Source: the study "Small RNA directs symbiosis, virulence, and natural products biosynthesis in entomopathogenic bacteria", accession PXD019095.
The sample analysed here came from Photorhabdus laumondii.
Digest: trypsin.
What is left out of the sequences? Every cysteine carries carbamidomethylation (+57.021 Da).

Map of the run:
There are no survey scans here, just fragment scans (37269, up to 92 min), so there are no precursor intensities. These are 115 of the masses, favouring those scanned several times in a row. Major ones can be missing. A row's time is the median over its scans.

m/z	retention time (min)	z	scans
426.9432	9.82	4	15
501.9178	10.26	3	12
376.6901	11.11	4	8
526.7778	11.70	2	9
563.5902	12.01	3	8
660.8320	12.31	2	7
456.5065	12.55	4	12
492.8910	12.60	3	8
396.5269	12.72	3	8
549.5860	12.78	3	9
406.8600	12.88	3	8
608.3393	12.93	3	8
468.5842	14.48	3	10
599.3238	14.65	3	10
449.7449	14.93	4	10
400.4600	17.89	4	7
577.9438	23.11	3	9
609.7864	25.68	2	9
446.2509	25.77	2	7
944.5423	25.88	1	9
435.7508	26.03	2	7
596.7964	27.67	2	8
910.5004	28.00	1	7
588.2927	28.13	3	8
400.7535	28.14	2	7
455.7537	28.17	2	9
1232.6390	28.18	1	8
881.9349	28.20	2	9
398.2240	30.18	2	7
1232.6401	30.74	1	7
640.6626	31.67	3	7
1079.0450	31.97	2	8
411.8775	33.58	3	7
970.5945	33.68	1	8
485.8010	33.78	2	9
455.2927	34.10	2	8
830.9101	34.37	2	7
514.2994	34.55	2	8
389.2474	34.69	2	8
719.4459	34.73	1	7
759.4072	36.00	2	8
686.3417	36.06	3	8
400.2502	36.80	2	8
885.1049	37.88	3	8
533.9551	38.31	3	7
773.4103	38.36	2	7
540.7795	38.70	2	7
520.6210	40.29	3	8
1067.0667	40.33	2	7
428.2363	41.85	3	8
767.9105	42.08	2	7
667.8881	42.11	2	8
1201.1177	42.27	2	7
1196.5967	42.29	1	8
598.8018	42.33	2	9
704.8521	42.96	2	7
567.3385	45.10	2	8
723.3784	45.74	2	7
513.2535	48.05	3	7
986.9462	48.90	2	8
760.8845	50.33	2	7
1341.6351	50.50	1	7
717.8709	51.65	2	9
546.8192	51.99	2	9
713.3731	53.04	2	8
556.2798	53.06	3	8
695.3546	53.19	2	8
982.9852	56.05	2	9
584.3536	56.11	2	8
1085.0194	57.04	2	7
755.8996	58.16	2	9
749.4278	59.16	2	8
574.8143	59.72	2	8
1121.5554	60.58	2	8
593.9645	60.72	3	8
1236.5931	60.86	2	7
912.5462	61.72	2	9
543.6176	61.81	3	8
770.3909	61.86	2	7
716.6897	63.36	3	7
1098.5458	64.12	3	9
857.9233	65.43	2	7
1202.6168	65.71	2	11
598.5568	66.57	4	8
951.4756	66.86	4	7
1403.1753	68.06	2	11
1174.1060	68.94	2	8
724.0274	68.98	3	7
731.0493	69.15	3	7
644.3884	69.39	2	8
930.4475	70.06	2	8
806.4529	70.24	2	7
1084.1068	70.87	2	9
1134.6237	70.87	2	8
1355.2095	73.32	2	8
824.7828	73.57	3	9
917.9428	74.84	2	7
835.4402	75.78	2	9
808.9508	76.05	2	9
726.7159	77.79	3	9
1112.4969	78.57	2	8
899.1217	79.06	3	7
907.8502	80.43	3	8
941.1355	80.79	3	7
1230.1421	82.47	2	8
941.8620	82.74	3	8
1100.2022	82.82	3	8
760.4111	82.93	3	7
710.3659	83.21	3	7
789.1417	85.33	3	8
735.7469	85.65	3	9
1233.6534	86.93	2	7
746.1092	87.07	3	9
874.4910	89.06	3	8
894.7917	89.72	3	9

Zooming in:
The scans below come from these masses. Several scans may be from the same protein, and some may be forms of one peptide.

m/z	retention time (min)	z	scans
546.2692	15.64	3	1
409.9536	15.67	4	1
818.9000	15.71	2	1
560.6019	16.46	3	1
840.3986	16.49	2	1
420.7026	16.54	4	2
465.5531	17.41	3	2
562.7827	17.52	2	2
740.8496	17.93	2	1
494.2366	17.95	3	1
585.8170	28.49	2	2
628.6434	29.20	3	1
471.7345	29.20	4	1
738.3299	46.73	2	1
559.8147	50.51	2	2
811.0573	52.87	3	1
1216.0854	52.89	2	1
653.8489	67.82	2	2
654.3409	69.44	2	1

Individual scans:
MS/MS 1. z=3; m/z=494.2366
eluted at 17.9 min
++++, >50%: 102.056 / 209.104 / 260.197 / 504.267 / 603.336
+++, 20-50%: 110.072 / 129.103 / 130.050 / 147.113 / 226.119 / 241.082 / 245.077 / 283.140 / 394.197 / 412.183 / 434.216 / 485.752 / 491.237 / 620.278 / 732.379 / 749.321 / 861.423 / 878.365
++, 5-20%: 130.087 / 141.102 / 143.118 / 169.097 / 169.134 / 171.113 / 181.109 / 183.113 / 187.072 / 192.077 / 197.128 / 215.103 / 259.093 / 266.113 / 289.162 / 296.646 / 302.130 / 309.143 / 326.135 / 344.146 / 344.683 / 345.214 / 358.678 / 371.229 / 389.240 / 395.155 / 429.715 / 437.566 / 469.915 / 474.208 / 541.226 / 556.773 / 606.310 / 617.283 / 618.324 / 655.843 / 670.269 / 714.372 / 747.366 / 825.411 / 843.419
Proposed peptide: AHPQGEEEVDELK - almost certain, 99%
Matched peaks:
  102.056 immonium E
  110.072 immonium H
  129.103 y1-H2O
  130.087 y1-NH3
  147.113 y1
  181.109 a2
  187.072 internal GE
  209.104 b2
  215.103 internal VD
  226.119 internal PQ
  241.082 internal EE-H2O
  245.077 internal DE
  259.093 internal EE
  260.197 y2
  283.140 internal PQG
  302.130 b6-NH3^2
  326.135 internal EVD-H2O
  344.146 internal EVD
  371.229 y3-H2O
  389.240 y3
  412.183 internal PQGE
  434.216 b4
  474.208 b5-NH3
  491.237 b5
  504.267 y4
  541.226 internal PQGEE
  603.336 y5
  620.278 b6
  670.269 internal PQGEEE
  714.372 y6-H2O
  732.379 y6
  749.321 b7
  843.419 y7-H2O
  861.423 y7
  878.365 b8

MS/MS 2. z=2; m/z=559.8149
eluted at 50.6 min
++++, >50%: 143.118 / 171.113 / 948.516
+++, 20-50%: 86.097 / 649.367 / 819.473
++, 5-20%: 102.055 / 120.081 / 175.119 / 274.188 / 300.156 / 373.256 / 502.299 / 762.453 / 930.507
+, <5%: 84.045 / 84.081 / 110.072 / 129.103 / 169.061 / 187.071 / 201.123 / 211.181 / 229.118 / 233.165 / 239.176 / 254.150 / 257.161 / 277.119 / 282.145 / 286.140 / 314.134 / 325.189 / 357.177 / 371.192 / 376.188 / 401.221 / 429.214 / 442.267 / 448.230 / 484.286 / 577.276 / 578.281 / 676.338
Proposed peptide: AVEGLFEVVR - almost certain, 99%
Matched peaks:
  84.045 immonium E-H2O
  86.097 immonium L/I
  102.055 immonium E
  120.081 immonium F
  143.118 a2
  169.061 internal EG-H2O
  171.113 b2
  175.119 y1
  187.071 internal EG
  201.123 internal VE-CO
  229.118 internal VE
  257.161 y2-NH3
  274.188 y2
  277.119 internal FE
  282.145 b3-H2O
  286.140 internal VEG
  300.156 b3
  325.189 y5^2
  357.177 b4
  373.256 y3
  376.188 internal FEV
  484.286 y4-H2O
  502.299 y4
  649.367 y5
  762.453 y6
  819.473 y7
  930.507 y8-H2O
  948.516 y8

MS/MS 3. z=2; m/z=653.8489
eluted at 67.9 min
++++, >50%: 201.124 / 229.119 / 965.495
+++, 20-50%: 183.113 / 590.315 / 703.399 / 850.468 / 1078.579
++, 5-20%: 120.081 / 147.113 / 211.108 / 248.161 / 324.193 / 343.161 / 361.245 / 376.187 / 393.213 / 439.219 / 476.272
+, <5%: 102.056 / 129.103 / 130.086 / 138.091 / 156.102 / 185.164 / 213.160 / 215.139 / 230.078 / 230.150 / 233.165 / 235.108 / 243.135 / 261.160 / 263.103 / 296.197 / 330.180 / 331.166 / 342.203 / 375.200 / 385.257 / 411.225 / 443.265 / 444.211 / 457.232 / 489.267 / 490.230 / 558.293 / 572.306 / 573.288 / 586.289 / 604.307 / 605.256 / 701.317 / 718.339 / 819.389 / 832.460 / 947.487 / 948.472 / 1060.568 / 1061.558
Proposed peptide: EVLDFLNDLTK - almost certain, 99%
Matched peaks:
  102.056 a1
  120.081 immonium F
  129.103 y1-H2O
  130.086 y1-NH3
  147.113 y1
  185.164 internal VL-CO
  201.124 a2
  211.108 b2-H2O
  213.160 internal VL
  215.139 internal LT
  229.119 b2
  230.078 internal ND
  230.150 y2-H2O
  233.165 internal FL-CO
  235.108 internal DF-CO
  248.161 y2
  261.160 internal FL
  263.103 internal DF
  324.193 b3-H2O
  342.203 b3
  343.161 internal LND
  361.245 y3
  375.200 internal FLN
  376.187 internal LDF
  439.219 b4-H2O
  444.211 internal NDLT
  457.232 b4
  476.272 y4
  489.267 internal LDFL
  490.230 internal DFLN
  572.306 y5-H2O
  573.288 y5-NH3
  586.289 b5-H2O
  590.315 y5
  703.399 y6
  832.460 y7-H2O
  850.468 y7
  947.487 y8-H2O
  948.472 y8-NH3
  965.495 y8
  1060.568 y9-H2O
  1061.558 y9-NH3
  1078.579 y9

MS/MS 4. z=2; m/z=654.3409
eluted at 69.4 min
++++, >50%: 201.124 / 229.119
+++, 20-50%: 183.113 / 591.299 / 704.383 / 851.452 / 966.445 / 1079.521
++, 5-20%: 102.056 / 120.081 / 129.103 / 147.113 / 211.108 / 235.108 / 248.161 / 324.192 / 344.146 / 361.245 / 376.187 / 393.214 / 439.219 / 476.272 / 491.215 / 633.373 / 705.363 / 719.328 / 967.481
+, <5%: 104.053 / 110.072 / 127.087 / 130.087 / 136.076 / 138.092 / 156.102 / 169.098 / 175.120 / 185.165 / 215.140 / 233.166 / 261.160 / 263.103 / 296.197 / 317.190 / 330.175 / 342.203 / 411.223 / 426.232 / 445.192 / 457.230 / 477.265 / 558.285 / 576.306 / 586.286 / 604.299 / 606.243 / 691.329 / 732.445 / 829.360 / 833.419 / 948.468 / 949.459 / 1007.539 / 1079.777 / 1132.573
Relative to scan 3, this peptide measures about 0.98 Da heavier. The peaks in common include that scan's b2, b3, b4, y1, y2, y3 and y4. Moved by the same mass: that scan's y5 to 591.299, y6 to 704.383, y7 to 851.452.
Proposed peptide: EVLDFLN[Deamidated]DLTK - almost certain, 99%
Matched peaks:
  102.056 a1
  120.081 immonium F
  129.103 y1-H2O
  130.087 y1-NH3
  147.113 y1
  201.124 a2
  211.108 b2-H2O
  215.140 internal LT
  229.119 b2
  233.166 internal FL-CO
  235.108 internal DF-CO
  248.161 y2
  261.160 internal FL
  263.103 internal DF
  324.192 b3-H2O
  342.203 b3
  344.146 internal LN[Deamidated]D
  361.245 y3
  376.187 internal LDF
  426.232 y7^2
  439.219 b4-H2O
  445.192 internal N[Deamidated]DLT
  457.230 b4
  476.272 y4
  491.215 internal DFLN[Deamidated]
  576.306 a5
  586.286 b5-H2O
  591.299 y5
  604.299 b5
  704.383 y6
  851.452 y7
  948.468 y8-H2O
  949.459 y8-NH3

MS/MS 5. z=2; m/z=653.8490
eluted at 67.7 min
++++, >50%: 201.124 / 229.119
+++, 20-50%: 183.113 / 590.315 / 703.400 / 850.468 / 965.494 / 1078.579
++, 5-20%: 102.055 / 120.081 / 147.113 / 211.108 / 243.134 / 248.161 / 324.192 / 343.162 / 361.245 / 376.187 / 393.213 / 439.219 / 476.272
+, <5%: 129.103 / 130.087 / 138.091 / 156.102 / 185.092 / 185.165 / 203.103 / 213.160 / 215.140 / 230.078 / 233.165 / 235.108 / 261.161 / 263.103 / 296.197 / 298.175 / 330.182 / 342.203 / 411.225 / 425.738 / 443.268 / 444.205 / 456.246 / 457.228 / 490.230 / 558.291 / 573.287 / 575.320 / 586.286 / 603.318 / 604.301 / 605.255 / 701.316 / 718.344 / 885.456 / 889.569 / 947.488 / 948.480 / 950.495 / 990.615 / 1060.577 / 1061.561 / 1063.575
The same precursor as scan 3 and at about the same time. The peaks in common include that scan's y2, y3, y4, y5, y6, y7, y8 and y9.
Proposed peptide: EVLDFLNDLTK - almost certain, 99%
Matched peaks:
  102.055 a1
  120.081 immonium F
  129.103 y1-H2O
  130.087 y1-NH3
  147.113 y1
  201.124 a2
  211.108 b2-H2O
  215.140 internal LT
  229.119 b2
  230.078 internal ND
  233.165 internal FL-CO
  235.108 internal DF-CO
  248.161 y2
  261.161 internal FL
  263.103 internal DF
  324.192 b3-H2O
  342.203 b3
  343.162 internal LND
  361.245 y3
  376.187 internal LDF
  425.738 y7^2
  439.219 b4-H2O
  444.205 internal NDLT
  457.228 b4
  476.272 y4
  490.230 internal DFLN
  573.287 y5-NH3
  586.286 b5-H2O
  590.315 y5
  604.301 b5
  703.400 y6
  850.468 y7
  947.488 y8-H2O
  948.480 y8-H2O iso1
  965.494 y8
  1060.577 y9-H2O
  1061.561 y9-NH3
  1078.579 y9
Likely co-fragmented peptide: VLDQFDIELPHDLFTR, 3+, precursor 653.34. Ions: b2 213.160, b4 456.246, b5 603.318, b6 718.344, y7 885.456

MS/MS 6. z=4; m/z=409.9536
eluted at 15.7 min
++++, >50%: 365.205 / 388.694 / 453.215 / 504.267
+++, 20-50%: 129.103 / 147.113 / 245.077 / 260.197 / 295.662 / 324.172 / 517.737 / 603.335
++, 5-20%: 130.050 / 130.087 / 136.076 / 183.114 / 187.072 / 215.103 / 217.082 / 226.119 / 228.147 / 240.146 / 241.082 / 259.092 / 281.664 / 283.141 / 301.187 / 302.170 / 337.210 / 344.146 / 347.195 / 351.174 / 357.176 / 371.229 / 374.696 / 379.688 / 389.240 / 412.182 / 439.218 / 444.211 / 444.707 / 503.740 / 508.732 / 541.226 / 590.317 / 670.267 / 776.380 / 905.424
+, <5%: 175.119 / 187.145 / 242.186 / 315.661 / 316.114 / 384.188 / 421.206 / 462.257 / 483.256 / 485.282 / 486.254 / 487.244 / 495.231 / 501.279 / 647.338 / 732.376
Compared with scan 1, this peptide measures about 156.10 Da heavier. Recurring here: scan 1's y1, y2, y3, y4, y5 and y6. Shifted by that mass: scan 1's b2 to 365.205 (b3 here), b4 to 590.317 (b5 here), b5 to 647.338 (b6 here), b6 to 776.380 (b7 here), b7 to 905.424 (b8 here).
Proposed peptide: RAHPQGEEEVDELK - almost certain, 99%
Matched peaks:
  129.103 y1-H2O
  130.087 y1-NH3
  147.113 y1
  187.072 internal GE
  215.103 internal VD
  217.082 internal DE-CO
  226.119 internal PQ
  228.147 b2
  241.082 internal EE-H2O
  242.186 y2-H2O
  245.077 internal DE
  259.092 internal EE
  260.197 y2
  283.141 internal PQG
  295.662 b5^2
  302.170 y5^2
  315.661 b6-NH3^2
  316.114 internal GEE
  324.172 b6^2
  337.210 a3
  344.146 internal EVD
  347.195 b3-H2O
  365.205 b3
  371.229 y3-H2O
  379.688 b7-H2O^2
  388.694 b7^2
  389.240 y3
  412.182 internal PQGE
  444.211 b8-H2O^2
  444.707 b8-NH3^2
  453.215 b8^2
  462.257 b4
  486.254 y4-H2O
  487.244 y4-NH3
  504.267 y4
  508.732 b9-H2O^2
  517.737 b9^2
  541.226 internal PQGEE
  590.317 b5
  603.335 y5
  647.338 b6
  670.267 internal PQGEEE
  732.376 y6
  776.380 b7
  905.424 b8

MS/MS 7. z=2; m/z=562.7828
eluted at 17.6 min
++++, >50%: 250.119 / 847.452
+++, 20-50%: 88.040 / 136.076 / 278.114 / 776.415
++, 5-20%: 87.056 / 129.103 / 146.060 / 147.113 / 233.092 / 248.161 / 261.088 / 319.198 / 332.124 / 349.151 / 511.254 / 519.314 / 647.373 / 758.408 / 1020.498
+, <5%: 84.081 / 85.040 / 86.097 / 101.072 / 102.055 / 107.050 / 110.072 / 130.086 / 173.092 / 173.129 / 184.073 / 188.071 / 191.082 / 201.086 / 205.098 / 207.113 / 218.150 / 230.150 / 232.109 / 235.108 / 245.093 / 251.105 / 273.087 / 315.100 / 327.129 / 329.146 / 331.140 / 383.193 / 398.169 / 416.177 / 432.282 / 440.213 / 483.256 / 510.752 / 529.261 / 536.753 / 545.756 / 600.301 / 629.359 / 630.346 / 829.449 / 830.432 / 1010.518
Proposed peptide: NYAEQSLATK - almost certain, 99%
Matched peaks:
  84.081 immonium K-NH3
  86.097 immonium L/I
  87.056 a1
  101.072 immonium Q
  102.055 immonium E
  129.103 y1-H2O
  130.086 y1-NH3
  136.076 immonium Y
  147.113 y1
  173.092 internal AT
  201.086 internal AE
  207.113 internal YA-CO
  230.150 y2-H2O
  235.108 internal YA
  248.161 y2
  250.119 a2
  261.088 b2-NH3
  278.114 b2
  319.198 y3
  329.146 internal AEQ
  331.140 b3-H2O
  332.124 b3-NH3
  349.151 b3
  416.177 internal AEQS
  432.282 y4
  519.314 y5
  629.359 y6-H2O
  630.346 y6-NH3
  647.373 y6
  758.408 y7-H2O
  776.415 y7
  829.449 y8-H2O
  830.432 y8-NH3
  847.452 y8
  1010.518 y9

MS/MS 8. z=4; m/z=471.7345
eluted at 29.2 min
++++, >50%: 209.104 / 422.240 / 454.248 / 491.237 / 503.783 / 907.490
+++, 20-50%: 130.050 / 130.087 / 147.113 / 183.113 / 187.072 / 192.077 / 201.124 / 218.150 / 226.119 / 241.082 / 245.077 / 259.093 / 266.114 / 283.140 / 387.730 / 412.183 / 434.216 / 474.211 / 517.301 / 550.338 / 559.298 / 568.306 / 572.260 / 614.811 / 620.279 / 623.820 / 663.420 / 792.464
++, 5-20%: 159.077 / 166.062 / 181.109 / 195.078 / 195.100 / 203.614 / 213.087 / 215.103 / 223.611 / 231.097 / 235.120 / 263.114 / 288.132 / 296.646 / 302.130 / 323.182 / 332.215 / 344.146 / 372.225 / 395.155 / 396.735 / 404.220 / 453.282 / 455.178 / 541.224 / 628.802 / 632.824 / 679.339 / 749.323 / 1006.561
Relative to scan 1, this peptide measures about 403.22 Da heavier. The peaks in common include that scan's b2, b4, b5, b6, b7 and y1. Shifted by that mass: scan 1's y2 to 663.420 (y6 here), y3 to 792.464 (y7 here), y4 to 907.490 (y8 here), y5 to 1006.561 (y9 here).
Proposed peptide: AHPQGEEEVDELKGFAK - almost certain, 99%
Matched peaks:
  130.087 y1-NH3
  147.113 y1
  159.077 internal GE-CO
  181.109 a2
  183.113 y3^2
  187.072 internal GE
  201.124 y2-NH3
  209.104 b2
  215.103 internal VD
  218.150 y2
  226.119 internal PQ
  231.097 internal EE-CO
  235.120 internal HP
  241.082 internal EE-H2O
  245.077 internal DE
  259.093 internal EE
  283.140 internal PQG
  302.130 b6-NH3^2
  332.215 y6^2
  344.146 internal EVD
  387.730 y7-H2O^2
  396.735 y7^2
  412.183 internal PQGE
  422.240 y4
  434.216 b4
  454.248 y8^2
  474.211 b5-NH3
  491.237 b5
  503.783 y9^2
  541.224 internal PQGEE
  550.338 y5
  568.306 y10^2
  620.279 b6
  623.820 y11-H2O^2
  632.824 y11^2
  663.420 y6
  749.323 b7
  792.464 y7
  907.490 y8
  1006.561 y9

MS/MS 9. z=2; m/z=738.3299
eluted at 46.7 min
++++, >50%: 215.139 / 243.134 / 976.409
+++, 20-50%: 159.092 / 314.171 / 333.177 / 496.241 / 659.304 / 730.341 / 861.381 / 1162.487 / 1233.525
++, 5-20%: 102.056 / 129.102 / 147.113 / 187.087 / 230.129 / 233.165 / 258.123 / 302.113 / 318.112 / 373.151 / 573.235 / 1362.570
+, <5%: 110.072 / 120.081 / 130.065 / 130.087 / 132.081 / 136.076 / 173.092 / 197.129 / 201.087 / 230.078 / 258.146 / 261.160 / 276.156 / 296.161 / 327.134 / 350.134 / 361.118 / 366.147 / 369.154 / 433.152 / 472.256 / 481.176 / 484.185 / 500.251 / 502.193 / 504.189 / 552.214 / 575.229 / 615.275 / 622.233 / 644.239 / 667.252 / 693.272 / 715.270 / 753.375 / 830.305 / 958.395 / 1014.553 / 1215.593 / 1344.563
Proposed peptide: LEAWDMAYYGEK - almost certain, 99%
Matched peaks:
  102.056 immonium E
  129.102 y1-H2O
  130.087 y1-NH3
  136.076 immonium Y
  147.113 y1
  159.092 immonium W
  173.092 internal EA-CO
  201.087 internal EA
  215.139 a2
  230.129 internal AW-CO
  243.134 b2
  258.123 internal AW
  258.146 y2-H2O
  276.156 y2
  296.161 b3-H2O
  302.113 internal WD
  314.171 b3
  318.112 internal DMA
  327.134 internal YY
  333.177 y3
  350.134 internal YGE
  366.147 internal MAY
  373.151 internal AWD
  433.152 internal WDM
  472.256 a4
  481.176 internal DMAY
  496.241 y4
  500.251 b4
  502.193 internal EAWD
  504.189 internal AWDM
  573.235 y9-NH3^2
  615.275 b5
  659.304 y5
  730.341 y6
  861.381 y7
  958.395 y8-H2O
  976.409 y8
  1162.487 y9
  1233.525 y10
  1344.563 y11-H2O
  1362.570 y11

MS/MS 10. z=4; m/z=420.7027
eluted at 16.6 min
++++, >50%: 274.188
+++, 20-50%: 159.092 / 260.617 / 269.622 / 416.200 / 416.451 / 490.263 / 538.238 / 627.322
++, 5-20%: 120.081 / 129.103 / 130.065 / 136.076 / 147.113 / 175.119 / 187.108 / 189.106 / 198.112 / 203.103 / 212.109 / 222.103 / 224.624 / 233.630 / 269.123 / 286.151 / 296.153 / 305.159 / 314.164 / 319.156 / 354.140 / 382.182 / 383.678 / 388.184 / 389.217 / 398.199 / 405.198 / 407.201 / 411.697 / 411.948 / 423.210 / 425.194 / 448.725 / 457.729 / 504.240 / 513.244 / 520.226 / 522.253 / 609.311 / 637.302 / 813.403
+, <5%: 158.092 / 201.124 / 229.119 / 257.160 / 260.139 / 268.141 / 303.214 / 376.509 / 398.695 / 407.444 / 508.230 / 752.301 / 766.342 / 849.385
Proposed peptide: ERHDVETWHTDVR - almost certain, 99%
Matched peaks:
  158.092 y1-NH3
  159.092 immonium W
  175.119 y1
  201.124 internal VE-CO
  203.103 b3-H2O^2
  212.109 b3^2
  229.119 internal VE
  257.160 y2-NH3
  260.617 b4-H2O^2
  268.141 b2-H2O
  269.123 b2-NH3
  269.622 b4^2
  274.188 y2
  286.151 b2
  305.159 y5-H2O^2
  314.164 y5^2
  319.156 b5^2
  354.140 internal HTD
  383.678 b6^2
  389.217 y3
  398.199 y6-H2O^2
  398.695 y6-NH3^2
  405.198 b3-H2O
  407.201 y6^2
  416.200 precursor-H2O^4
  416.451 precursor-NH3^4
  423.210 b3
  425.194 b7-H2O^2
  448.725 y7-H2O^2
  457.729 y7^2
  490.263 y4
  513.244 y8-H2O^2
  520.226 b4-H2O
  522.253 y8^2
  538.238 b4
  609.311 y5-H2O
  627.322 y5
  637.302 b5
  766.342 b6
  813.403 y6
  849.385 b7-H2O

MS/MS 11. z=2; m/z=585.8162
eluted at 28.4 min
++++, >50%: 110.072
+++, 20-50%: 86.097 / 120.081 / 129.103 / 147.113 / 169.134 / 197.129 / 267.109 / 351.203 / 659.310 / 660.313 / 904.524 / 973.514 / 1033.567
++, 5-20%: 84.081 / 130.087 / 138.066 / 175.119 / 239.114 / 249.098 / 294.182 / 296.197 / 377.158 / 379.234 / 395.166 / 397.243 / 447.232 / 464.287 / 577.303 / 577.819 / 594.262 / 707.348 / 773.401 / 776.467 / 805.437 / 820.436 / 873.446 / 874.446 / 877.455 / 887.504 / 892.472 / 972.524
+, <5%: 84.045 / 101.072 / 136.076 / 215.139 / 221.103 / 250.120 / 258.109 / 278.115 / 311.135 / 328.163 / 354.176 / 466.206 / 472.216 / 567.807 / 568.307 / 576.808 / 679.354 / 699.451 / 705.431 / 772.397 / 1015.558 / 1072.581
Proposed peptide: HEQAQLLGFK - almost certain, 99%
Matched peaks:
  84.045 immonium E-H2O
  84.081 immonium K-NH3
  86.097 immonium L/I
  101.072 immonium Q
  110.072 immonium H
  120.081 immonium F
  129.103 y1-H2O
  130.087 y1-NH3
  147.113 y1
  239.114 a2
  249.098 b2-H2O
  258.109 internal EQ
  267.109 b2
  294.182 y2
  328.163 internal QAQ
  351.203 y3
  354.176 b6^2
  377.158 b3-H2O
  395.166 b3
  464.287 y4
  466.206 b4
  576.808 precursor-H2O^2
  577.303 precursor-NH3^2
  594.262 b5
  679.354 a6
  705.431 y6
  707.348 b6
  776.467 y7
  820.436 b7
  877.455 b8
  887.504 y8-NH3
  904.524 y8
  1015.558 y9-H2O
  1033.567 y9

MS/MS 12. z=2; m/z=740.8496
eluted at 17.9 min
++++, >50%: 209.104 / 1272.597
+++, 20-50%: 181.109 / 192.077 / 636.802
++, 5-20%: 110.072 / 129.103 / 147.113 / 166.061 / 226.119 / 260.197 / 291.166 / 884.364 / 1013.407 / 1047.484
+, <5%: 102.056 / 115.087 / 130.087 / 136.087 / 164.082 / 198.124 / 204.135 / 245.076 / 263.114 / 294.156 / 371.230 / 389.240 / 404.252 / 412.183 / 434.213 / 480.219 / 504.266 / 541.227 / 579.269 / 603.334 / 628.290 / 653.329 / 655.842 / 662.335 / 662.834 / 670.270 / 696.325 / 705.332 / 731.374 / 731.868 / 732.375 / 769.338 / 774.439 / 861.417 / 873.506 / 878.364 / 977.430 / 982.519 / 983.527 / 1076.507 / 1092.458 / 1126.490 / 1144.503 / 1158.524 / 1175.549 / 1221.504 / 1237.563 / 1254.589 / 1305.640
The same neutral mass as scan 1, at another charge and at about the same time. Shared peaks include scan 1's b8, y1, y2, y3, y4, y5, y6 and y7.
Proposed peptide: AHPQGEEEVDELK - almost certain, 99%
Matched peaks:
  102.056 immonium E
  110.072 immonium H
  129.103 y1-H2O
  130.087 y1-NH3
  147.113 y1
  181.109 a2
  198.124 internal PQ-CO
  209.104 b2
  226.119 internal PQ
  245.076 internal DE
  260.197 y2
  371.230 y3-H2O
  389.240 y3
  412.183 internal PQGE
  434.213 b4
  480.219 b9-H2O^2
  504.266 y4
  541.227 internal PQGEE
  579.269 y10-H2O^2
  603.334 y5
  628.290 y11-NH3^2
  636.802 y11^2
  670.270 internal PQGEEE
  696.325 y12-H2O^2
  705.332 y12^2
  732.375 y6
  861.417 y7
  878.364 b8
  977.430 b9
  1047.484 y9
  1092.458 b10
  1158.524 y10-NH3
  1175.549 y10
  1221.504 b11
  1254.589 y11-H2O
  1272.597 y11

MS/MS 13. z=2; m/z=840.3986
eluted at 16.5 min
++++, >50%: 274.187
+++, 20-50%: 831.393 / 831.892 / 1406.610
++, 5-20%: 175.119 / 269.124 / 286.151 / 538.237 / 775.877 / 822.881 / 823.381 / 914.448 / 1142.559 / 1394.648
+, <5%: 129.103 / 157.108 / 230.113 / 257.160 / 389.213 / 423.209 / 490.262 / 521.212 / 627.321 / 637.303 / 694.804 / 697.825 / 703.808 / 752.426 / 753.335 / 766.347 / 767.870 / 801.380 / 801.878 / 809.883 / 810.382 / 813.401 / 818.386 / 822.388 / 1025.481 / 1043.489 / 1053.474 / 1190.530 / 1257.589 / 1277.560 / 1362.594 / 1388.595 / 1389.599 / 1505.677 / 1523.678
Same neutral mass as scan 10, in a different charge state and at about the same time. The peaks in common include scan 10's b5, b6, y1, y2, y3, y4, y5 and y6.
Proposed peptide: ERHDVETWHTDVR - almost certain, 99%
Matched peaks:
  157.108 y1-H2O
  175.119 y1
  257.160 y2-NH3
  269.124 b2-NH3
  274.187 y2
  286.151 b2
  389.213 y3
  423.209 b3
  490.262 y4
  521.212 b4-NH3
  538.237 b4
  627.321 y5
  637.303 b5
  694.804 b11-H2O^2
  697.825 y11^2
  703.808 b11^2
  753.335 b12^2
  766.347 b6
  775.877 y12^2
  813.401 y6
  831.393 precursor-H2O^2
  831.892 precursor-NH3^2
  914.448 y7
  1025.481 y8-H2O
  1043.489 y8
  1053.474 b8
  1142.559 y9
  1190.530 b9
  1257.589 y10
  1388.595 b11-H2O
  1389.599 b11-H2O iso1
  1394.648 y11
  1406.610 b11
  1505.677 b12

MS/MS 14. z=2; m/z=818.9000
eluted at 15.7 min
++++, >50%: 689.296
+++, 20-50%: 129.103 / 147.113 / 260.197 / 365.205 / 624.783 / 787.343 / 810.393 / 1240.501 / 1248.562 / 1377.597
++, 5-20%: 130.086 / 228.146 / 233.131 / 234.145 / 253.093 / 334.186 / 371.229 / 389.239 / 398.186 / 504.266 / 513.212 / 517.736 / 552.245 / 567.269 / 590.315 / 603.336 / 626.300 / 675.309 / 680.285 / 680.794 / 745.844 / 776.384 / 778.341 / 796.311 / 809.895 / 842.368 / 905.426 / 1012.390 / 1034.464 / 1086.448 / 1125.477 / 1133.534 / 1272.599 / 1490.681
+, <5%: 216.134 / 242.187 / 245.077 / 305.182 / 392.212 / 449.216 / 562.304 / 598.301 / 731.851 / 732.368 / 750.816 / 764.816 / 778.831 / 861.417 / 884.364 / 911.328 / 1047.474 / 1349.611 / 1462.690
The same neutral mass as scan 6, at another charge and at about the same time. Recurring here: that scan's b8, b9^2, y1, y2, y3, y4, y5 and y6.
Proposed peptide: RAHPQGEEEVDELK - almost certain, 99%
Matched peaks:
  129.103 y1-H2O
  130.086 y1-NH3
  147.113 y1
  228.146 b2
  242.187 y2-H2O
  245.077 internal DE
  260.197 y2
  365.205 b3
  371.229 y3-H2O
  389.239 y3
  504.266 y4
  517.736 b9^2
  567.269 b10^2
  590.315 b5
  603.336 y5
  624.783 b11^2
  680.794 b12-NH3^2
  689.296 b12^2
  731.851 y13-H2O^2
  732.368 y6
  745.844 b13^2
  776.384 b7
  809.895 precursor-H2O^2
  810.393 precursor-NH3^2
  861.417 y7
  905.426 b8
  1034.464 b9
  1047.474 y9
  1133.534 b10
  1248.562 b11
  1272.599 y11
  1349.611 a12
  1377.597 b12
  1462.690 y13-H2O
  1490.681 b13
Likely co-fragmented peptide: M[Oxidation]LHDITDEDCSASK, 2+, precursor 819.34. Ions: y2 234.145, y3 305.182, y4 392.212, b3 398.186, b4 513.212, y5 552.245, b5 626.300, y7 796.311, b7 842.368, y8 911.328, y9 1012.390, b9 1086.448, y10 1125.477, y11 1240.501

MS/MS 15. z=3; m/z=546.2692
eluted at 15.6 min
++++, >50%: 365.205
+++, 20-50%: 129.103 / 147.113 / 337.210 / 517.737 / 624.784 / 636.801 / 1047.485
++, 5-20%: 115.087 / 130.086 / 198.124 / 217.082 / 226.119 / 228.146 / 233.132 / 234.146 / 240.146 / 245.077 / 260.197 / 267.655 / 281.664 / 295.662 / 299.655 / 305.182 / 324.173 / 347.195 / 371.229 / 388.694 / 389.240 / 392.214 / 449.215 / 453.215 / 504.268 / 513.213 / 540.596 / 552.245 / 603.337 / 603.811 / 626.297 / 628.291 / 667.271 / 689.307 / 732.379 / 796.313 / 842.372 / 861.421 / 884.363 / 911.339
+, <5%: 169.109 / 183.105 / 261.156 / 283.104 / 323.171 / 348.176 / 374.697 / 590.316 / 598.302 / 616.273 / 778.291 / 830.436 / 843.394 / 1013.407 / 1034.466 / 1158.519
Same neutral mass as scan 14, at another charge and at about the same time. Shared peaks include scan 14's y1, y2, y3, y4, y5, y6, y7 and y9.
Proposed peptide: RAHPQGEEEVDELK - almost certain, 99%
Matched peaks:
  129.103 y1-H2O
  130.086 y1-NH3
  147.113 y1
  183.105 b3^2
  198.124 internal PQ-CO
  217.082 internal DE-CO
  226.119 internal PQ
  228.146 b2
  245.077 internal DE
  260.197 y2
  295.662 b5^2
  324.173 b6^2
  337.210 a3
  347.195 b3-H2O
  348.176 b3-NH3
  365.205 b3
  371.229 y3-H2O
  388.694 b7^2
  389.240 y3
  453.215 b8^2
  504.268 y4
  517.737 b9^2
  540.596 precursor-NH3^3
  590.316 b5
  603.337 y5
  616.273 b11-NH3^2
  624.784 b11^2
  628.291 y11-NH3^2
  636.801 y11^2
  689.307 b12^2
  732.379 y6
  861.421 y7
  1034.466 b9
  1047.485 y9
  1158.519 y10-NH3
Likely co-fragmented peptide: M[Oxidation]LHDITDEDCSASK, 3+, precursor 546.56. Ions: y2 234.146, y3 305.182, y4 392.214, b4 513.213, y5 552.245, b5 626.297, y6 667.271, y7 796.313, b7 842.372, y8 911.339

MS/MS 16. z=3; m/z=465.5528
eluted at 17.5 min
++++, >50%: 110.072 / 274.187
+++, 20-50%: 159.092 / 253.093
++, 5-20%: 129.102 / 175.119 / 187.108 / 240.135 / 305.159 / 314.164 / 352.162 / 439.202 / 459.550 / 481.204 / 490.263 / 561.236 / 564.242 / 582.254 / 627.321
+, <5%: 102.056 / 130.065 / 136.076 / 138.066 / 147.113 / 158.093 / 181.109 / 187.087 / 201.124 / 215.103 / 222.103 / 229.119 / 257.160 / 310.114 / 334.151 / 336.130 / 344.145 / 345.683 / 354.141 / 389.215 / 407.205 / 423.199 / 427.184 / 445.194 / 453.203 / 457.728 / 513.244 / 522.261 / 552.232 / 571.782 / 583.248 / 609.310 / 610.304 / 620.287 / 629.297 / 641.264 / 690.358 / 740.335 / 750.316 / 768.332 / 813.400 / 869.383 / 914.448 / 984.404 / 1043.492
Against scan 10, the neutral mass is about 285.15 Da lighter. The peaks in common include scan 10's y2, y3, y4, y5, y5^2, y6, y6^2 and y7^2. Moved by the same mass: that scan's b4 to 253.093 (b2 here), b5 to 352.162 (b3 here), b6 to 481.204 (b4 here).
Proposed peptide: HDVETWHTDVR - almost certain, 99%
Matched peaks:
  102.056 immonium E
  110.072 immonium H
  158.093 y1-NH3
  159.092 immonium W
  175.119 y1
  187.108 internal DV-CO
  201.124 internal VE-CO
  215.103 internal DV
  229.119 internal VE
  253.093 b2
  257.160 y2-NH3
  274.187 y2
  305.159 y5-H2O^2
  314.164 y5^2
  334.151 b3-H2O
  336.130 internal HTD-H2O
  344.145 internal DVE
  352.162 b3
  354.141 internal HTD
  389.215 y3
  407.205 y6^2
  445.194 internal DVET
  453.203 b7^2
  457.728 y7^2
  459.550 precursor-H2O^3
  481.204 b4
  490.263 y4
  513.244 y8-H2O^2
  552.232 b9-H2O^2
  561.236 b9^2
  564.242 b5-H2O
  571.782 y9^2
  582.254 b5
  583.248 b5 iso1
  609.310 y5-H2O
  610.304 y5-H2O iso1
  620.287 y10-H2O^2
  627.321 y5
  629.297 y10^2
  740.335 a6
  750.316 b6-H2O
  768.332 b6
  813.400 y6
  914.448 y7
  1043.492 y8

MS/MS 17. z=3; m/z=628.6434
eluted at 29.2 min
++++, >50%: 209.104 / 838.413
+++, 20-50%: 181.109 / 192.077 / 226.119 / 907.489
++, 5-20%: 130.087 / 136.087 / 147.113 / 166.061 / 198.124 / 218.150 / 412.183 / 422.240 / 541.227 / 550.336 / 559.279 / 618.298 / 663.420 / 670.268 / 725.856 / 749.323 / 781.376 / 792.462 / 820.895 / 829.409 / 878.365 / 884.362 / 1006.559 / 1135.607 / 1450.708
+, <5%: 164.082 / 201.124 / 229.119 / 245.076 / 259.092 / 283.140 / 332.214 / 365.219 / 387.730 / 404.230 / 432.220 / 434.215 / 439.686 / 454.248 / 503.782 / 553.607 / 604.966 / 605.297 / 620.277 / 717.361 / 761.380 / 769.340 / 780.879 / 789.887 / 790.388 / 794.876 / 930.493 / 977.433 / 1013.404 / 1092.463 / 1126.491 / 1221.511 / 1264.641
The same neutral mass as scan 8, at another charge and at about the same time. Shared peaks include scan 8's y5, y6, y6^2, y7, y8, y8^2, y9 and y9^2.
Proposed peptide: AHPQGEEEVDELKGFAK - almost certain, 99%
Matched peaks:
  130.087 y1-NH3
  147.113 y1
  181.109 a2
  198.124 internal PQ-CO
  201.124 y2-NH3
  209.104 b2
  218.150 y2
  226.119 internal PQ
  229.119 internal EV
  245.076 internal DE
  259.092 internal EE
  283.140 internal PQG
  332.214 y6^2
  365.219 y3
  387.730 y7-H2O^2
  404.230 y4-H2O
  412.183 internal PQGE
  422.240 y4
  434.215 b4
  439.686 b8^2
  454.248 y8^2
  503.782 y9^2
  541.227 internal PQGEE
  550.336 y5
  559.279 y15^3
  604.966 y16^3
  605.297 y16^3 iso1
  620.277 b6
  663.420 y6
  670.268 internal PQGEEE
  725.856 y13^2
  749.323 b7
  780.879 y14-H2O^2
  781.376 y14-NH3^2
  789.887 y14^2
  790.388 y14^2 iso1
  792.462 y7
  829.409 y15-H2O^2
  838.413 y15^2
  878.365 b8
  907.489 y8
  977.433 b9
  1006.559 y9
  1092.463 b10
  1135.607 y10
  1221.511 b11
  1264.641 y11
  1450.708 y13

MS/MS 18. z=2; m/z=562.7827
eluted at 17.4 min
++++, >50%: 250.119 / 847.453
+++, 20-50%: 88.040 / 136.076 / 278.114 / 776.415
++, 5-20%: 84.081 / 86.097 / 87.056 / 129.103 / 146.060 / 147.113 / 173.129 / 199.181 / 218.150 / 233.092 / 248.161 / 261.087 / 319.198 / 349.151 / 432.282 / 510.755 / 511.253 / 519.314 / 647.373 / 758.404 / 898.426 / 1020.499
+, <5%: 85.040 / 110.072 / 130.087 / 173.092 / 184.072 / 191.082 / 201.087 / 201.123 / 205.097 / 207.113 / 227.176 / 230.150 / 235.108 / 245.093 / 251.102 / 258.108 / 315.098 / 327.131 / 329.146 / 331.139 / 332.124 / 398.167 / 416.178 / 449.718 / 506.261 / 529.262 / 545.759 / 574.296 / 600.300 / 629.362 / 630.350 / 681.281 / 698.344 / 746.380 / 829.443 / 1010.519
Same precursor as scan 7 and at about the same time. The peaks in common include that scan's y2, y3, y4, y5, y6, y7, y8 and y9.
Proposed peptide: NYAEQSLATK - almost certain, 99%
Matched peaks:
  84.081 immonium K-NH3
  86.097 immonium L/I
  87.056 a1
  129.103 y1-H2O
  130.087 y1-NH3
  136.076 immonium Y
  147.113 y1
  173.092 internal AT
  173.129 internal SL-CO
  201.087 internal AE
  201.123 internal SL
  207.113 internal YA-CO
  230.150 y2-H2O
  235.108 internal YA
  248.161 y2
  250.119 a2
  258.108 internal EQ
  261.087 b2-NH3
  278.114 b2
  319.198 y3
  329.146 internal AEQ
  331.139 b3-H2O
  332.124 b3-NH3
  349.151 b3
  416.178 internal AEQS
  432.282 y4
  519.314 y5
  629.362 y6-H2O
  630.350 y6-NH3
  647.373 y6
  758.404 y7-H2O
  776.415 y7
  829.443 y8-H2O
  847.453 y8
  1010.519 y9

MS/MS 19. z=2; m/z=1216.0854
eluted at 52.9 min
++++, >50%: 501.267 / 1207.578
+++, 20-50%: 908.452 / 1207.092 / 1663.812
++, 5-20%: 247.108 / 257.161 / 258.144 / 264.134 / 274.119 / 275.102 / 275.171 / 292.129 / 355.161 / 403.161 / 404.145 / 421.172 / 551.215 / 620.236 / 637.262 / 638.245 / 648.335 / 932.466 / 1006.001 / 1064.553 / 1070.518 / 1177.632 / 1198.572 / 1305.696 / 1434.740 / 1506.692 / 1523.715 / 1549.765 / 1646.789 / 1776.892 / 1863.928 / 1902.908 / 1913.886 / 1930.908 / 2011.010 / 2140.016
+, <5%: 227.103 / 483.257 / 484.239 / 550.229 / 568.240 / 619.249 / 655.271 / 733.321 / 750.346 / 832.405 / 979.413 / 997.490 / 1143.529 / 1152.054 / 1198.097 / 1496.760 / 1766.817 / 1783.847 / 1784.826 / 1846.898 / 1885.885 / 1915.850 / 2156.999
Proposed peptide: QYEFSINDEQLRPYFPEQK - almost certain, 99%
Matched peaks:
  227.103 internal PE
  257.161 y2-H2O
  258.144 y2-NH3
  264.134 a2
  274.119 b2-H2O
  275.102 b2-NH3
  275.171 y2
  292.129 b2
  355.161 internal PEQ
  403.161 b3-H2O
  404.145 b3-NH3
  421.172 b3
  483.257 y4-H2O
  484.239 y4-NH3
  501.267 y4
  550.229 b4-H2O
  551.215 b4-NH3
  568.240 b4
  637.262 b5-H2O
  638.245 b5-NH3
  648.335 y5
  655.271 b5
  750.346 b6-H2O
  832.405 y13^2
  908.452 y7
  932.466 y15^2
  979.413 b8-H2O
  997.490 y16-NH3^2
  1006.001 y16^2
  1064.553 y8
  1070.518 y17^2
  1152.054 y18^2
  1177.632 y9
  1207.578 precursor-NH3^2
  1305.696 y10
  1434.740 y11
  1506.692 b12-NH3
  1523.715 b12
  1549.765 y12
  1646.789 y13-NH3
  1663.812 y13
  1766.817 b14-NH3
  1776.892 y14
  1846.898 y15-NH3
  1863.928 y15
  1902.908 a15
  1913.886 b15-NH3
  1930.908 b15
  2011.010 y16
  2156.999 b17

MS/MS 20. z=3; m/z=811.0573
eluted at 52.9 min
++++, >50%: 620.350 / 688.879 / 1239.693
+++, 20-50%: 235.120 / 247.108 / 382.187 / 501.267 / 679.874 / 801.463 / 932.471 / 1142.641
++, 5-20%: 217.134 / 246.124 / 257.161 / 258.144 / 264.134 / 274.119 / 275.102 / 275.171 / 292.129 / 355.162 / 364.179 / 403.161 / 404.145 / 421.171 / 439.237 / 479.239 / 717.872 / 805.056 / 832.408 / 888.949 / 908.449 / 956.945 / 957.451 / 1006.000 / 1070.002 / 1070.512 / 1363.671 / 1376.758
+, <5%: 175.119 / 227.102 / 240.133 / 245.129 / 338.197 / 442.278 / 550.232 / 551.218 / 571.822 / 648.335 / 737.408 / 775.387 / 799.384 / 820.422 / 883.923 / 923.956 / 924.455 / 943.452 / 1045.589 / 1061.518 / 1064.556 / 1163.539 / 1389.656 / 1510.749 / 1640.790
Same neutral mass as scan 19, in a different charge state and at about the same time. Recurring here: that scan's y4, y5, y7, y8, y13^2, y15^2, y16^2 and y17^2.
Proposed peptide: QYEFSINDEQLRPYFPEQK - almost certain, 99%
Matched peaks:
  257.161 y2-H2O
  258.144 y2-NH3
  264.134 a2
  274.119 b2-H2O
  275.102 b2-NH3
  275.171 y2
  292.129 b2
  355.162 internal PEQ
  403.161 b3-H2O
  404.145 b3-NH3
  421.171 b3
  501.267 y4
  550.232 b4-H2O
  551.218 b4-NH3
  648.335 y5
  717.872 y11^2
  775.387 y12^2
  805.056 precursor-H2O^3
  832.408 y13^2
  888.949 y14^2
  908.449 y7
  923.956 y15-NH3^2
  924.455 y15-NH3^2 iso1
  932.471 y15^2
  956.945 b15-H2O^2
  957.451 b15-H2O^2 iso1
  1006.000 y16^2
  1061.518 y17-H2O^2
  1064.556 y8
  1070.002 b17-H2O^2
  1070.512 y17^2
Likely co-fragmented peptide: FPHPPLMPVYPVAR, 2+, precursor 810.94. Ions: y1 175.119, b2 245.129, b3 382.187, y4 442.278, b4 479.239, y7 801.463, b7 820.422, y9 1045.589, y10 1142.641, y11 1239.693, y12 1376.758

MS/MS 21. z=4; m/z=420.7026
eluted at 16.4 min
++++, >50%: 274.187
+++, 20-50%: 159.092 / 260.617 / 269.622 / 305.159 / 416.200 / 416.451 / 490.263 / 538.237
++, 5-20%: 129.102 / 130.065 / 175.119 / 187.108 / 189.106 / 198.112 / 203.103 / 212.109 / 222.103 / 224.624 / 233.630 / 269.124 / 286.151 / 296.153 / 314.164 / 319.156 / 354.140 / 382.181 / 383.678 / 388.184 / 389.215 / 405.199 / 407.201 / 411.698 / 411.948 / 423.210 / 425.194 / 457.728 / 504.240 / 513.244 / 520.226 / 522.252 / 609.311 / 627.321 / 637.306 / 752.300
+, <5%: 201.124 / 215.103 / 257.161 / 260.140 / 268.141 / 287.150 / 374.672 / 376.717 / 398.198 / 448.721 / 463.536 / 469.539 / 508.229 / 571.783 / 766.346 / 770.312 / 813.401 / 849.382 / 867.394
The same precursor as scan 10 and at about the same time. Recurring here: that scan's y3, y4, y5, y5^2, y6, y6^2, y7^2 and y8^2.
Proposed peptide: ERHDVETWHTDVR - almost certain, 99%
Matched peaks:
  159.092 immonium W
  175.119 y1
  187.108 internal DV-CO
  203.103 b3-H2O^2
  212.109 b3^2
  215.103 internal DV
  257.161 y2-NH3
  260.617 b4-H2O^2
  268.141 b2-H2O
  269.124 b2-NH3
  269.622 b4^2
  274.187 y2
  286.151 b2
  287.150 b2 iso1
  305.159 y5-H2O^2
  314.164 y5^2
  319.156 b5^2
  354.140 internal HTD
  374.672 b6-H2O^2
  383.678 b6^2
  389.215 y3
  398.198 y6-H2O^2
  405.199 b3-H2O
  407.201 y6^2
  416.200 precursor-H2O^4
  416.451 precursor-NH3^4
  423.210 b3
  425.194 b7-H2O^2
  448.721 y7-H2O^2
  457.728 y7^2
  469.539 b11^3
  490.263 y4
  513.244 y8-H2O^2
  520.226 b4-H2O
  522.252 y8^2
  538.237 b4
  571.783 y9^2
  609.311 y5-H2O
  627.321 y5
  637.306 b5
  766.346 b6
  813.401 y6
  849.382 b7-H2O
  867.394 b7

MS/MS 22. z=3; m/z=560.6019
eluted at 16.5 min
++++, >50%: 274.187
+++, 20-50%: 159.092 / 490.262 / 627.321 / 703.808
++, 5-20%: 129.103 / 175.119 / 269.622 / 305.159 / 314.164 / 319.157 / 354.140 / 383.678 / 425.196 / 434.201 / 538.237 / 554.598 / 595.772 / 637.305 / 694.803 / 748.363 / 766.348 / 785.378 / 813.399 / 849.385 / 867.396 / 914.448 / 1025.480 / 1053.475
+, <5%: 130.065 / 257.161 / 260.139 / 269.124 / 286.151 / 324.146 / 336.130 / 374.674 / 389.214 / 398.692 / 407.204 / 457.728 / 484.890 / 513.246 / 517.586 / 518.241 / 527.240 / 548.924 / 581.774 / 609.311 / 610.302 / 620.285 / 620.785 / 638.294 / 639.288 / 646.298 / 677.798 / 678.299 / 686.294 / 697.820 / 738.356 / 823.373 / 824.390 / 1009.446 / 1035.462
Same neutral mass as scan 13, in a different charge state and at about the same time. The peaks in common include that scan's y1, y2, y3, y4, y5, y6, y7 and y11^2.
Proposed peptide: ERHDVETWHTDVR - almost certain, 99%
Matched peaks:
  159.092 immonium W
  175.119 y1
  257.161 y2-NH3
  269.124 b2-NH3
  269.622 b4^2
  274.187 y2
  286.151 b2
  305.159 y5-H2O^2
  314.164 y5^2
  319.157 b5^2
  324.146 internal WH
  336.130 internal HTD-H2O
  354.140 internal HTD
  374.674 b6-H2O^2
  383.678 b6^2
  389.214 y3
  398.692 y6-NH3^2
  407.204 y6^2
  425.196 b7-H2O^2
  434.201 b7^2
  457.728 y7^2
  490.262 y4
  513.246 y8-H2O^2
  517.586 y12^3
  518.241 b8-H2O^2
  527.240 b8^2
  538.237 b4
  554.598 precursor-H2O^3
  595.772 b9^2
  609.311 y5-H2O
  620.285 b5-NH3
  620.785 y10-NH3^2
  627.321 y5
  637.305 b5
  646.298 b10^2
  694.803 b11-H2O^2
  697.820 y11^2
  703.808 b11^2
  738.356 a6
  766.348 b6
  813.399 y6
  849.385 b7-H2O
  867.396 b7
  914.448 y7
  1025.480 y8-H2O
  1035.462 b8-H2O
  1053.475 b8

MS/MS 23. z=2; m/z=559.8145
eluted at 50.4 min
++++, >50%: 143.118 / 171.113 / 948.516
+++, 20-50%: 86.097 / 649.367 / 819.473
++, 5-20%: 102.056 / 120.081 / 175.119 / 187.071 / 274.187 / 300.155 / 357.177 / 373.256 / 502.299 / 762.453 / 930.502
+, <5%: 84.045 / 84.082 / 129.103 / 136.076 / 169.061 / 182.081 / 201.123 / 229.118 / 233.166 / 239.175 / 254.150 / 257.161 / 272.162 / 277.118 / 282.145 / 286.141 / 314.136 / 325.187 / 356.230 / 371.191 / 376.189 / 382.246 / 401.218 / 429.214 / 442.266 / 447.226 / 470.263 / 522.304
Same precursor as scan 2 and at about the same time. The peaks in common include that scan's y2, y3, y4, y5, y5^2, y6, y7 and y8.
Proposed peptide: AVEGLFEVVR - almost certain, 99%
Matched peaks:
  84.045 immonium E-H2O
  86.097 immonium L/I
  102.056 immonium E
  120.081 immonium F
  143.118 a2
  169.061 internal EG-H2O
  171.113 b2
  175.119 y1
  187.071 internal EG
  201.123 internal VE-CO
  229.118 internal VE
  257.161 y2-NH3
  272.162 a3
  274.187 y2
  277.118 internal FE
  282.145 b3-H2O
  286.141 internal VEG
  300.155 b3
  325.187 y5^2
  356.230 y3-NH3
  357.177 b4
  373.256 y3
  376.189 internal FEV
  442.266 a5
  447.226 internal EGLF
  470.263 b5
  502.299 y4
  649.367 y5
  762.453 y6
  819.473 y7
  930.502 y8-H2O
  948.516 y8

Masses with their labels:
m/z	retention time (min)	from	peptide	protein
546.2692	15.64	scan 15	RAHPQGEEEVDELK	prlC
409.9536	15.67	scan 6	RAHPQGEEEVDELK	prlC
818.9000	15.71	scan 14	RAHPQGEEEVDELK	prlC
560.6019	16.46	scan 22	ERHDVETWHTDVR	prlC
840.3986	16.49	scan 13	ERHDVETWHTDVR	prlC
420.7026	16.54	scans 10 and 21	ERHDVETWHTDVR	prlC
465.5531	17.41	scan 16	HDVETWHTDVR	prlC
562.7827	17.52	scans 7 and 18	NYAEQSLATK	prlC
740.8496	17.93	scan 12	AHPQGEEEVDELK	prlC
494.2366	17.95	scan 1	AHPQGEEEVDELK	prlC
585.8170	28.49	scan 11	HEQAQLLGFK	prlC
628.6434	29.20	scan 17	AHPQGEEEVDELKGFAK	prlC
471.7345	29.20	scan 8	AHPQGEEEVDELKGFAK	prlC
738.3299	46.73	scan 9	LEAWDMAYYGEK	prlC
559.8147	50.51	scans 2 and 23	AVEGLFEVVR	prlC
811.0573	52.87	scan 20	QYEFSINDEQLRPYFPEQK	prlC
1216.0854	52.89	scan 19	QYEFSINDEQLRPYFPEQK	prlC
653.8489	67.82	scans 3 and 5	EVLDFLNDLTK	prlC
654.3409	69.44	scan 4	EVLDFLN[Deamidated]DLTK	prlC

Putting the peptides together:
- Scans 1, 2, 3, 4, 5, 6, 7, 8, 9, 10, 11, 12, 13, 14, 15, 16, 17, 18, 19, 20, 21, 22 and 23: 11 peptides of oligopeptidase A (prlC, A0A6L9JNL0). These scans cover residues 267-286, 293-321, 329-340, 343-371 and 380-392 of its 680 residues.